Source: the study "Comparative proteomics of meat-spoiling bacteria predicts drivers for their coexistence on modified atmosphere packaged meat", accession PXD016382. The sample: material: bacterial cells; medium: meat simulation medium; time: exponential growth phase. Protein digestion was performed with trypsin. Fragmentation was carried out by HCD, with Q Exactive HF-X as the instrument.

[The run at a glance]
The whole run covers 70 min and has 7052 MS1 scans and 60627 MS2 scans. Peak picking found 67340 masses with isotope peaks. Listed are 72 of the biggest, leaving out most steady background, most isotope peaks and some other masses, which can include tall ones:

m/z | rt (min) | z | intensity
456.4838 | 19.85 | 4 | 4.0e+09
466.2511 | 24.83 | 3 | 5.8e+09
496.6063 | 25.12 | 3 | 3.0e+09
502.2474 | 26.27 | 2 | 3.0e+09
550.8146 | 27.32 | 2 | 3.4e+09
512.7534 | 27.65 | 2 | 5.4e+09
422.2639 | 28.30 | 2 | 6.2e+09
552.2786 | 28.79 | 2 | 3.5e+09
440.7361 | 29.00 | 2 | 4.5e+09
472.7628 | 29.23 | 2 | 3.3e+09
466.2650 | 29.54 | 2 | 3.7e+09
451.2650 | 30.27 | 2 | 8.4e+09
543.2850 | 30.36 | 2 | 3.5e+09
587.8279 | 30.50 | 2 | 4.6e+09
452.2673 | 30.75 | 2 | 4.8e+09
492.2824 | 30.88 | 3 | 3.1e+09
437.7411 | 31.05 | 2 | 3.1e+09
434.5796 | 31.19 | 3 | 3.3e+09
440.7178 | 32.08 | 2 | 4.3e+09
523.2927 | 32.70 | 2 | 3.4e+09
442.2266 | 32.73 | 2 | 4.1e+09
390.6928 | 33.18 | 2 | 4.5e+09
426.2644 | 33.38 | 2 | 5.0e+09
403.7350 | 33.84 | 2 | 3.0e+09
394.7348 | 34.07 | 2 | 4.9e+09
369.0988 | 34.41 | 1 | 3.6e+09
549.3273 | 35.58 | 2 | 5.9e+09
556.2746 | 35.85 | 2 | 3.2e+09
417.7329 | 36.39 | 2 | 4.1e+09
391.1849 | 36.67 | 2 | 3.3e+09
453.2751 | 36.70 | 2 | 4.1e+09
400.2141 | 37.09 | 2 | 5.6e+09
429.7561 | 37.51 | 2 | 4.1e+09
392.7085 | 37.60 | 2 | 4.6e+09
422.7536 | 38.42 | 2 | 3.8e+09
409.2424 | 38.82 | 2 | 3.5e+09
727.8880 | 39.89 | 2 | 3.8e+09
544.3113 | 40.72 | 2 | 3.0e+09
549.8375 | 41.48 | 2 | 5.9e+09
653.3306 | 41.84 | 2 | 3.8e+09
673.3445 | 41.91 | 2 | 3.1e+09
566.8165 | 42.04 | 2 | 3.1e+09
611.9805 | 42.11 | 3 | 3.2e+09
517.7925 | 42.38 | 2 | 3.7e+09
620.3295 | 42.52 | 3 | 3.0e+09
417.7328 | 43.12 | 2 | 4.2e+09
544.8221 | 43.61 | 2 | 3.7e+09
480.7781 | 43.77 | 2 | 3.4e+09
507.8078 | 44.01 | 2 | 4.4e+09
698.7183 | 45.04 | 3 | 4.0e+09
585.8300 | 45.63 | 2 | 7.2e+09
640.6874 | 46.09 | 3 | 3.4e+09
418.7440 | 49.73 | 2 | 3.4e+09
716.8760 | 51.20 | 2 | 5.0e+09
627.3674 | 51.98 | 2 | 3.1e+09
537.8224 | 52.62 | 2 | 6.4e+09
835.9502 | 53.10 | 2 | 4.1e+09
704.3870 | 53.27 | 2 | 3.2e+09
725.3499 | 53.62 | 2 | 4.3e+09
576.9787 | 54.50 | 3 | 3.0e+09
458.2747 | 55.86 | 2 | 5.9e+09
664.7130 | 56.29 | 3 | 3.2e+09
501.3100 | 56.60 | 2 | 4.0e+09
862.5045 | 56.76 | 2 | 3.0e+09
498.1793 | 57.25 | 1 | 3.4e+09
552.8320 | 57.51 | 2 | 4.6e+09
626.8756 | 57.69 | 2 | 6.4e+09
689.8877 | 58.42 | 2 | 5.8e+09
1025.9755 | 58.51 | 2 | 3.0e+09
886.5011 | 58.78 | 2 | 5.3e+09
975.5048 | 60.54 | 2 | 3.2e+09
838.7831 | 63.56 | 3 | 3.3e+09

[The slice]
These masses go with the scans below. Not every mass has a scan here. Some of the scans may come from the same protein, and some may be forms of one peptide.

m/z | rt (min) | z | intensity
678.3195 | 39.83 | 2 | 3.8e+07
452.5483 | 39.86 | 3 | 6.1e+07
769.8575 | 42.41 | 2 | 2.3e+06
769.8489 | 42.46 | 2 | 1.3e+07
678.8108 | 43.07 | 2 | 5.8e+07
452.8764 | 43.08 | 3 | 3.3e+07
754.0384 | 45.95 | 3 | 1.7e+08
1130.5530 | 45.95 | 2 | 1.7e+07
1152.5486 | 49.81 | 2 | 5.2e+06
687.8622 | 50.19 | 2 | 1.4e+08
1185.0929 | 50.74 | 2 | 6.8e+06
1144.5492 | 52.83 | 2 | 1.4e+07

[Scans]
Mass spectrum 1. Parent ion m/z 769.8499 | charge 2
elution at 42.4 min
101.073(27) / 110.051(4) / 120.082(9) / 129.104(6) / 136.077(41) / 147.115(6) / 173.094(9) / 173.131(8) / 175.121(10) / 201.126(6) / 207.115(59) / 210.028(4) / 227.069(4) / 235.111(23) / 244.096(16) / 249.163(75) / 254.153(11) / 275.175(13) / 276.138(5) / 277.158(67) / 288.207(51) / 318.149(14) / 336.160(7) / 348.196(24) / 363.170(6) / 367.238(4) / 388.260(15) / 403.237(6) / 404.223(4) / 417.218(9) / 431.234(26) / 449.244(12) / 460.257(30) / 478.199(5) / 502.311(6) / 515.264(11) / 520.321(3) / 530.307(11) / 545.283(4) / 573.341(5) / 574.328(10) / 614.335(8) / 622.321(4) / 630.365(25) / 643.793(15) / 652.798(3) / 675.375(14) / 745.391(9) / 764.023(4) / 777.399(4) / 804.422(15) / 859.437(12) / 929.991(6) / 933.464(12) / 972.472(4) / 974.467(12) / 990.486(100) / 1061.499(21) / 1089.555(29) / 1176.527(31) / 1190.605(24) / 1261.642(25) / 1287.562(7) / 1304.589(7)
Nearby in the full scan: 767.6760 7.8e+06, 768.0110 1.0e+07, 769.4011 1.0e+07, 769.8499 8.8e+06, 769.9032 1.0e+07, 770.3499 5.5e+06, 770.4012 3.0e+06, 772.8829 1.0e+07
Peak identities:
y1 +R	175.121
y2 +L	288.207
y3 +D	403.237
y4 +G	460.257
y5 +I	573.341
y6 +G	630.365
y7 +D	745.391
y8 +N	859.437
y9 +D	974.467
y10 +S	1061.499
y11 +D	1176.527
y12 +Q	1304.589
y12²⁺	652.798
b2 +SF	235.111
b3 +Q	363.170
b4 +D	478.199
y12-NH3	1287.562
y12-H2O²⁺	643.793
a2	207.115
imm. Q	101.073
imm. F	120.082
Best hit: SFQDSDNDGIGDLR
Posterior probability: 0.99
Source protein: Alpha-glucosidase (KII88_00375, A0AB35FWI1)
Likely co-fragmented peptide: LYATVGEETGELGAK, 2+, precursor 769.40. Ions: y1 147.115, y3 275.175, b2 277.158, b3 348.196, y4 388.260, b4 449.244, y6 574.328, y7 675.375, y8 804.422, y9 933.464, y10 990.486, y11 1089.555, y12 1190.605, y13 1261.642

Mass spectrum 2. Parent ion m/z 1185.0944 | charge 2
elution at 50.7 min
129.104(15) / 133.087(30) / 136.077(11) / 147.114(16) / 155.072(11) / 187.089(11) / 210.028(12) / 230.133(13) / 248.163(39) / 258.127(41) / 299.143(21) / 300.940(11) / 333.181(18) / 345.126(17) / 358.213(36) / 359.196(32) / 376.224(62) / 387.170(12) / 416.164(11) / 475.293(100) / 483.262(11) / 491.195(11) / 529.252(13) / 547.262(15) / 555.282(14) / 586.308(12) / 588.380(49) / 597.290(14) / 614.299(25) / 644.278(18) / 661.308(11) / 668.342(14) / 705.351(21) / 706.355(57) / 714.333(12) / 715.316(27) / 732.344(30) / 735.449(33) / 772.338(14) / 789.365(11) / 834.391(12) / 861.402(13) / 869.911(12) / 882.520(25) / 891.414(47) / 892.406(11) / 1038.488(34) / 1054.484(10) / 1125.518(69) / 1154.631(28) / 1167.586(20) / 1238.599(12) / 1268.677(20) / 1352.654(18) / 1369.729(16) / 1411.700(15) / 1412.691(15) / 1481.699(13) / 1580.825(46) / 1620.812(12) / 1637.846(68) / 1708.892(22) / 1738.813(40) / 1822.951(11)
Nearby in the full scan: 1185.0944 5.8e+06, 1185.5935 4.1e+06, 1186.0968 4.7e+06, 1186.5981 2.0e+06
Peak identities:
y1 +K	147.114
y2 +T	248.163
y3 +Q	376.224
y4 +V	475.293
y5 +I	588.380
y6 +F	735.449
y7 +F	882.520
y10 +GSQ	1154.631
y11 +N	1268.677
y12 +T	1369.729
y14 +PN	1580.825
y15 +G	1637.846
y16 +A	1708.892
b6	547.262
b7 +N	661.308
b8 +A	732.344
b9 +G	789.365
y1-H2O	129.104
y3-H2O	358.213
y3-NH3	359.196
y15-NH3	1620.812
b6-CH4SO	483.262
b6-H2O	529.252
b7-NH3	644.278
b8-CH4SO	668.342
b8-H2O	714.333
b8-NH3	715.316
b9-NH3	772.338
int(NTNG)	387.170
Best hit: GALSM[Oxidation]ANAGPNTNGSQFFIVQTK
Posterior probability: 0.99
Source protein: Peptidyl-prolyl cis-trans isomerase (KII88_01565, A0AB35FX28)

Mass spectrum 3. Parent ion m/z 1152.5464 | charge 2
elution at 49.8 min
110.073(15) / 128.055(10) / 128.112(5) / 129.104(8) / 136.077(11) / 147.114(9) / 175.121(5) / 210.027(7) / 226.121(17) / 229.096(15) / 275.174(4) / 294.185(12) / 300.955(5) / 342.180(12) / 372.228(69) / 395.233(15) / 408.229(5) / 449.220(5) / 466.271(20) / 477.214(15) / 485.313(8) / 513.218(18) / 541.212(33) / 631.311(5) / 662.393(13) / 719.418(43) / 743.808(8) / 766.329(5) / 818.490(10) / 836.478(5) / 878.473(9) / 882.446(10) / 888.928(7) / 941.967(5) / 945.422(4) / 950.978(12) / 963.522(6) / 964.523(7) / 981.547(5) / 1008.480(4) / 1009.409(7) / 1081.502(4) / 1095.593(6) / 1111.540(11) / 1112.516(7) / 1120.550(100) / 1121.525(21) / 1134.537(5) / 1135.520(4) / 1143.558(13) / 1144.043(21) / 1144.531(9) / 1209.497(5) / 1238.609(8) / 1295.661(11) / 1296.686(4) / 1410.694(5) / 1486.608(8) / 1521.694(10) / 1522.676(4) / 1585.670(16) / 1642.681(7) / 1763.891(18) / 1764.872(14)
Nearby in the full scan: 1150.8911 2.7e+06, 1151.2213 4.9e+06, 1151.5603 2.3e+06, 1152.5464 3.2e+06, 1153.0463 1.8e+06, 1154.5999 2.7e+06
Peak identities:
y1 +K	147.114
y2 +F	294.185
y3 +T	395.233
y4 +A	466.271
y6 +PV	662.393
y7 +G	719.418
y8 +V	818.490
y9 +Y	981.547
y10 +N	1095.593
y12 +AE	1295.661
y13 +D	1410.694
y16 +PQQ	1763.891
y16²⁺	882.446
y17²⁺ +H	950.978
y18²⁺ +D	1008.480
b4	541.212
b6 +PQ	766.329
b8 +QD	1009.409
b10 +AE	1209.497
b12 +NY	1486.608
b12²⁺	743.808
b13 +V	1585.670
b14 +G	1642.681
y1-H2O	129.104
y9-H2O	963.522
y9-NH3	964.523
y17-H2O²⁺	941.967
b4-CH4SO	477.214
b8-CH4SO	945.422
a4	513.218
precursor-CH4SO²⁺	1120.550
precursor-H2O²⁺	1143.558
precursor-NH3²⁺	1144.043
int(PQ)	226.121
imm. H	110.073
imm. Y	136.077
Best hit: [Formyl]-M[Oxidation]IDHPQQDAENYVGPVATFK
Posterior probability: 0.55
Source protein: Peptidyl-prolyl cis-trans isomerase (KII88_01565, A0AB35FX28), if the peptide is right

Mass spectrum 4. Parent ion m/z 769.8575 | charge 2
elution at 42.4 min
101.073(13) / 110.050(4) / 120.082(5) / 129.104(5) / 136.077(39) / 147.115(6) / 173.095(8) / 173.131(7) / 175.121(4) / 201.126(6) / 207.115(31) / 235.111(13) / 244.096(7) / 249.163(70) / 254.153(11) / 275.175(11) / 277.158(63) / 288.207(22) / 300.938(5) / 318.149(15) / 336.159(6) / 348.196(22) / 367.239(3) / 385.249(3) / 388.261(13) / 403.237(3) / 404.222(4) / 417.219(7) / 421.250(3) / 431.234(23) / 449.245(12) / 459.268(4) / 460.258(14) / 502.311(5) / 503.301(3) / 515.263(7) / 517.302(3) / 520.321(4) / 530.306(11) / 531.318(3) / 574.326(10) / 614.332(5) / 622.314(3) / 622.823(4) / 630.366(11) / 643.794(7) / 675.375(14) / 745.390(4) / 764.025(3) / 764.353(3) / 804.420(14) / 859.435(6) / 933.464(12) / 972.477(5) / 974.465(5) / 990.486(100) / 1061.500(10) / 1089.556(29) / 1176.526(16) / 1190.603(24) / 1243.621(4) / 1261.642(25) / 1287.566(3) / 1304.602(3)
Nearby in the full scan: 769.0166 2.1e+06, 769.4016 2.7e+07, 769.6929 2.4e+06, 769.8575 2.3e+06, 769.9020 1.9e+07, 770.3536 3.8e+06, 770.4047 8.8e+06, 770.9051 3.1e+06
Same precursor as scan 1 and at about the same time. The peaks in common include scan 1's y3, y4, y6, y7, y8, y9, y10 and y11.
Peak identities:
y1 +R	175.121
y2 +L	288.207
y3 +D	403.237
y4 +G	460.258
y6 +GI	630.366
y7 +D	745.390
y8 +N	859.435
y9 +D	974.465
y10 +S	1061.500
y11 +D	1176.526
b2 +SF	235.111
y12-NH3	1287.566
y12-H2O²⁺	643.794
a2	207.115
imm. Q	101.073
imm. F	120.082
Best hit: SFQDSDNDGIGDLR
Posterior probability: 0.90
Source protein: Alpha-glucosidase (KII88_00375, A0AB35FWI1)

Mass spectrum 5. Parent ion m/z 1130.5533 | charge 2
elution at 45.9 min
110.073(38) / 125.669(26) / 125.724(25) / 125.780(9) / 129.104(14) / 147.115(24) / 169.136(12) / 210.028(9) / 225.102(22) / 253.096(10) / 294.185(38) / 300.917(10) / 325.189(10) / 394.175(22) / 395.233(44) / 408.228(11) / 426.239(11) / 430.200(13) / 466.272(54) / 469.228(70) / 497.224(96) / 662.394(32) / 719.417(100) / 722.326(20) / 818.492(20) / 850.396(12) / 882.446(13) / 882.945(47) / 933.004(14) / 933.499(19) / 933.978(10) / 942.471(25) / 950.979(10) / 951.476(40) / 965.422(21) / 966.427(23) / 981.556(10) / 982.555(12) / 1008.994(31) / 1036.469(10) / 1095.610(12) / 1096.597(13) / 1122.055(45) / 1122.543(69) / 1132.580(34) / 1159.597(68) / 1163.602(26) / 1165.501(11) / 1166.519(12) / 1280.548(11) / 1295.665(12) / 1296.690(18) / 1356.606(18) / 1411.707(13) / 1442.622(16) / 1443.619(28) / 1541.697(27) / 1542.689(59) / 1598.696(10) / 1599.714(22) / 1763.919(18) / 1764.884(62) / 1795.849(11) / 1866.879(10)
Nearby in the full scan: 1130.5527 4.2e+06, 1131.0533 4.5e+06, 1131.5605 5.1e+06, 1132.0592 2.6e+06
Peak identities:
y1 +K	147.115
y2 +F	294.185
y3 +T	395.233
y4 +A	466.272
y6 +PV	662.394
y7 +G	719.417
y8 +V	818.492
y9 +Y	981.556
y10 +N	1095.610
y12 +AE	1295.665
y16²⁺	882.446
y17²⁺ +H	950.979
b4	497.224
b6 +PQ	722.326
b7 +Q	850.396
b8 +D	965.422
b9 +A	1036.469
b10 +E	1165.501
b12 +NY	1442.622
b13 +V	1541.697
b14 +G	1598.696
y1-H2O	129.104
y17-NH3²⁺	942.471
a4	469.228
precursor-NH3²⁺	1122.055
int(GPVA)	325.189
imm. H	110.073
b8 M+1	966.427
y9 M+1	982.555
Best hit: MIDHPQQDAENYVGPVATFK
Posterior probability: 0.99
Source protein: Peptidyl-prolyl cis-trans isomerase (KII88_01565, A0AB35FX28)

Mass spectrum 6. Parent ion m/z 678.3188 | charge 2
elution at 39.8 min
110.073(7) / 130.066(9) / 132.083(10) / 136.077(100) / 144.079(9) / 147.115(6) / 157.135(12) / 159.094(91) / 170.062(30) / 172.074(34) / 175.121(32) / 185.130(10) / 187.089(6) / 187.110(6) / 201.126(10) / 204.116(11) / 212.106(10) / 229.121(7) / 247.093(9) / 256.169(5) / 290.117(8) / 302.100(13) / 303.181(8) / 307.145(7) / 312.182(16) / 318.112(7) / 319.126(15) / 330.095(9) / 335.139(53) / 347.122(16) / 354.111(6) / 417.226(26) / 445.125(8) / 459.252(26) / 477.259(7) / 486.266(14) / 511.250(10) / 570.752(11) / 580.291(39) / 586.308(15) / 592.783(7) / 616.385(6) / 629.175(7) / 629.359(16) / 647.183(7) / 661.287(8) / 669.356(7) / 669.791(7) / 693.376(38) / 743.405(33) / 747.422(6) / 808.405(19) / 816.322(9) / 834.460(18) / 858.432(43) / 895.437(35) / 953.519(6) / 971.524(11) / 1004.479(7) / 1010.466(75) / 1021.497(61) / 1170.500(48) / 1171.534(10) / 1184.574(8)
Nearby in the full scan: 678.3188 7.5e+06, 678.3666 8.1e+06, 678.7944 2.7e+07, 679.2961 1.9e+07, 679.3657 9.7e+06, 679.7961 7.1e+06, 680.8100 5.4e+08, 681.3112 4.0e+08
Peak identities:
y1 +R	175.121
y2 +H	312.182
y3 +F	459.252
y5 +GI	629.359
y6 +N	743.405
y7 +D	858.432
y8 +Y	1021.497
y8²⁺	511.250
y9²⁺ +Y	592.783
b2 +NG	172.074
b3 +Y	335.139
y8-NH3	1004.479
b3-NH3	318.112
a2	144.079
a3	307.145
imm. H	110.073
imm. Y	136.077
Best hit: NGYYDNGIFHR
Posterior probability: 0.99
Source protein: Peptidyl-prolyl cis-trans isomerase (KII88_01565, A0AB35FX28)

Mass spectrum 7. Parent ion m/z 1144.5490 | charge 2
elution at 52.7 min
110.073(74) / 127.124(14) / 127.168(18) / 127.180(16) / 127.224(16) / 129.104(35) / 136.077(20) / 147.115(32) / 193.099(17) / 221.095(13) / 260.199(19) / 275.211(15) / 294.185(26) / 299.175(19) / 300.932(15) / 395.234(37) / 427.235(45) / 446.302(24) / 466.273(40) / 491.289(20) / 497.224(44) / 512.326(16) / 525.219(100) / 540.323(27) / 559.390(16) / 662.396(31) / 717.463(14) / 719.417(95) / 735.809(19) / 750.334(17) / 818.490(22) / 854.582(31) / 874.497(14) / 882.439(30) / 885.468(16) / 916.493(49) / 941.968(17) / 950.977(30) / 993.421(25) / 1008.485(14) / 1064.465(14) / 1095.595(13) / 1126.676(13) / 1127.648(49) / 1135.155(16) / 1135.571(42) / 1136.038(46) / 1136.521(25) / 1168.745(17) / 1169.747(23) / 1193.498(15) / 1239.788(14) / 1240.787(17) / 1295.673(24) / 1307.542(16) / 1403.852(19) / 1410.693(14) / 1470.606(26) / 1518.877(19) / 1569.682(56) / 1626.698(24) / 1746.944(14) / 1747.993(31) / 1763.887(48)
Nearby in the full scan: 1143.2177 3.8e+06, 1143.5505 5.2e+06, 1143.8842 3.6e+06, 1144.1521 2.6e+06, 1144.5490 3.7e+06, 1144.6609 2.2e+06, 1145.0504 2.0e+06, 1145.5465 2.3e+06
Peak identities:
y1 +K	147.115
y2 +F	294.185
y3 +T	395.234
y4 +A	466.273
y6 +PV	662.396
y7 +G	719.417
y8 +V	818.490
y10 +NY	1095.595
y12 +AE	1295.673
y13 +D	1410.693
y16 +PQQ	1763.887
y16²⁺	882.439
y17²⁺ +H	950.977
y18²⁺ +D	1008.485
b4	525.219
b6 +PQ	750.334
b8 +QD	993.421
b9 +A	1064.465
b10 +E	1193.498
b11 +N	1307.542
b12 +Y	1470.606
b12²⁺	735.809
b13 +V	1569.682
b14 +G	1626.698
y1-H2O	129.104
y17-H2O²⁺	941.968
a4	497.224
precursor-NH3²⁺	1136.038
imm. H	110.073
imm. Y	136.077
Best hit: [Formyl]-MIDHPQQDAENYVGPVATFK
Posterior probability: 0.25
Source protein: Peptidyl-prolyl cis-trans isomerase (KII88_01565, A0AB35FX28), if the peptide is right

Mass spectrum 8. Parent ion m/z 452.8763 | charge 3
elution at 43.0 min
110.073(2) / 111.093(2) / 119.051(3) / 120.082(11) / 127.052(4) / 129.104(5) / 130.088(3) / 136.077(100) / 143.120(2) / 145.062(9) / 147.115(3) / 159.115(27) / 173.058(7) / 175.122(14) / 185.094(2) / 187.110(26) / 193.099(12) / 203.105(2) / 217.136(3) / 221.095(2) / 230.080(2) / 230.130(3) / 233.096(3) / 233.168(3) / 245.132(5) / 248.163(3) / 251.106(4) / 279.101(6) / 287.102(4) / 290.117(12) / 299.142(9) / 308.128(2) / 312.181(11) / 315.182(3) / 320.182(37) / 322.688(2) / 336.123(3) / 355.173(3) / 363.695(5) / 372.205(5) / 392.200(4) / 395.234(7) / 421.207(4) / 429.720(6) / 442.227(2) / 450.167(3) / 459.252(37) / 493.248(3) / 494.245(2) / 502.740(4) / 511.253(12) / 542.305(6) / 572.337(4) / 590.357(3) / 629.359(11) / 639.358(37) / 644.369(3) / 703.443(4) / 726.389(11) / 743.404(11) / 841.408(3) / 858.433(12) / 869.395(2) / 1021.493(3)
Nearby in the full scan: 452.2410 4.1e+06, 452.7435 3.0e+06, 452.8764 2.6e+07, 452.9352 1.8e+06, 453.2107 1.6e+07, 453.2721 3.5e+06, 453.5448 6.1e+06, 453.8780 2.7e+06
Compared with scan 6, this peptide measures about 0.98 Da heavier. Recurring here: that scan's y1, y2, y3, y5, y6, y7, y8 and y8²⁺. Shifted by that mass: scan 6's b2 to 173.058, b3 to 336.123.
Peak identities:
y1 +R	175.122
y2 +H	312.181
y3 +F	459.252
y3²⁺	230.130
y4 +I	572.337
y5 +G	629.359
y5²⁺	315.182
y6 +N	743.404
y6²⁺	372.205
y7 +D	858.433
y7²⁺	429.720
y8 +Y	1021.493
y8²⁺	511.253
b2 +N[Deamidated]G	173.058
b3 +Y	336.123
y3-NH3	442.227
y6-NH3²⁺	363.695
y7-NH3	841.408
y7-NH3²⁺	421.207
y8-NH3²⁺	502.740
a2	145.062
a3	308.128
int(GY-CO)	193.099
int(GY)	221.095
int(DN)	230.080
int(YD-CO)	251.106
int(YD)	279.101
int(DNG)	287.102
int(YDNG)	450.167
imm. H	110.073
imm. F	120.082
imm. Y	136.077
Best hit: N[Deamidated]GYYDNGIFHR
Posterior probability: 0.98
Source protein: Peptidyl-prolyl cis-trans isomerase (KII88_01565, A0AB35FX28)

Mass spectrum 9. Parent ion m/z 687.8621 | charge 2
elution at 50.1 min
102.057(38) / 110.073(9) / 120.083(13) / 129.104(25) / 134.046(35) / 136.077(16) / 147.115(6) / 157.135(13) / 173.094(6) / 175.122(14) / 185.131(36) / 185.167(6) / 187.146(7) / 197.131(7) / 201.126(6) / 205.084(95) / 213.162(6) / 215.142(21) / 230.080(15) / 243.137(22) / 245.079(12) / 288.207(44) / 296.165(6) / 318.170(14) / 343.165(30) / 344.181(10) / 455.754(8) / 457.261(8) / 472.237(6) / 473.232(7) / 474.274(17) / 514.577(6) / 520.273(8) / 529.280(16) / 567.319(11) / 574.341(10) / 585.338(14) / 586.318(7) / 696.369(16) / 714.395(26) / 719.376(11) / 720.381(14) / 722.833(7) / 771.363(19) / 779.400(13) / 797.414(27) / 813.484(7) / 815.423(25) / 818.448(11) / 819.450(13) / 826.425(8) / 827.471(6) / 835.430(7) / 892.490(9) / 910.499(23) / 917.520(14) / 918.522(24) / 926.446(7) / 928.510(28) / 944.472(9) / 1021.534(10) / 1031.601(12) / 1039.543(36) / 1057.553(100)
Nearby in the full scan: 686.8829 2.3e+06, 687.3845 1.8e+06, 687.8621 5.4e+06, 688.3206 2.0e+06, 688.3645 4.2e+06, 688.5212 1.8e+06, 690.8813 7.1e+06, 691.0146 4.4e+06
Peak identities:
y1 +D	134.046
y2 +A	205.084
y3 +I	318.170
b2 +ED	245.079
b7	815.423
b8 +I	928.510
b9 +E	1057.553
b9²⁺	529.280
b5-H2O	567.319
b6-H2O	696.369
b7-H2O	797.414
b8-H2O	910.499
b8-H2O²⁺	455.754
b9-H2O	1039.543
b9-H2O²⁺	520.273
a1	102.057
int(IA-CO)	157.135
int(IA)	185.131
int(TI-CO)	187.146
int(TI-H2O)	197.131
int(TI)	215.142
int(IE)	243.137
int(ETIE)	473.232
Best hit: EDVKIETIEIAD
Posterior probability: 0.99
Source protein: Peptidyl-prolyl cis-trans isomerase (KII88_01565, A0AB35FX28)
Likely co-fragmented peptide: NDLIVVGETGLSR, 2+, precursor 686.88. Ions: y1 175.122, b2 230.080, b3 343.165, y7 719.376, y8 818.448, y9 917.520

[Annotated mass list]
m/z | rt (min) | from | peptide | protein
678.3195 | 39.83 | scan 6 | NGYYDNGIFHR | Peptidyl-prolyl cis-trans isomerase (A0AB35FX28)
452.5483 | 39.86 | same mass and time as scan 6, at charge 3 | NGYYDNGIFHR | Peptidyl-prolyl cis-trans isomerase (A0AB35FX28)
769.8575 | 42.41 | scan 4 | SFQDSDNDGIGDLR | Alpha-glucosidase (A0AB35FWI1)
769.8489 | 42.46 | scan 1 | SFQDSDNDGIGDLR | Alpha-glucosidase (A0AB35FWI1)
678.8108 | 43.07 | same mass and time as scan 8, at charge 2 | N[Deamidated]GYYDNGIFHR | Peptidyl-prolyl cis-trans isomerase (A0AB35FX28)
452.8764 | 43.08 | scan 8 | N[Deamidated]GYYDNGIFHR | Peptidyl-prolyl cis-trans isomerase (A0AB35FX28)
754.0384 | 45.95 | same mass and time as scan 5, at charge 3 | MIDHPQQDAENYVGPVATFK | Peptidyl-prolyl cis-trans isomerase (A0AB35FX28)
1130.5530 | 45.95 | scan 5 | MIDHPQQDAENYVGPVATFK | Peptidyl-prolyl cis-trans isomerase (A0AB35FX28)
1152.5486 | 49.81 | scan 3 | [Formyl]-M[Oxidation]IDHPQQDAENYVGPVATFK (uncertain) | Peptidyl-prolyl cis-trans isomerase (A0AB35FX28), if the peptide is right
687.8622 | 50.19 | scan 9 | EDVKIETIEIAD | Peptidyl-prolyl cis-trans isomerase (A0AB35FX28)
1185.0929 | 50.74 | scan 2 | GALSM[Oxidation]ANAGPNTNGSQFFIVQTK | Peptidyl-prolyl cis-trans isomerase (A0AB35FX28)
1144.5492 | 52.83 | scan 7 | [Formyl]-MIDHPQQDAENYVGPVATFK (only a guess) | Peptidyl-prolyl cis-trans isomerase (A0AB35FX28), if the peptide is right

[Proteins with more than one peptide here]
- Scans 2, 5, 6, 8 and 9: 4 peptides of Peptidyl-prolyl cis-trans isomerase (KII88_01565, A0AB35FX28). These scans cover residues 1-20, 48-58, 98-120 and 158-169 of its 169 residues. Scans 3 and 7 may belong here too.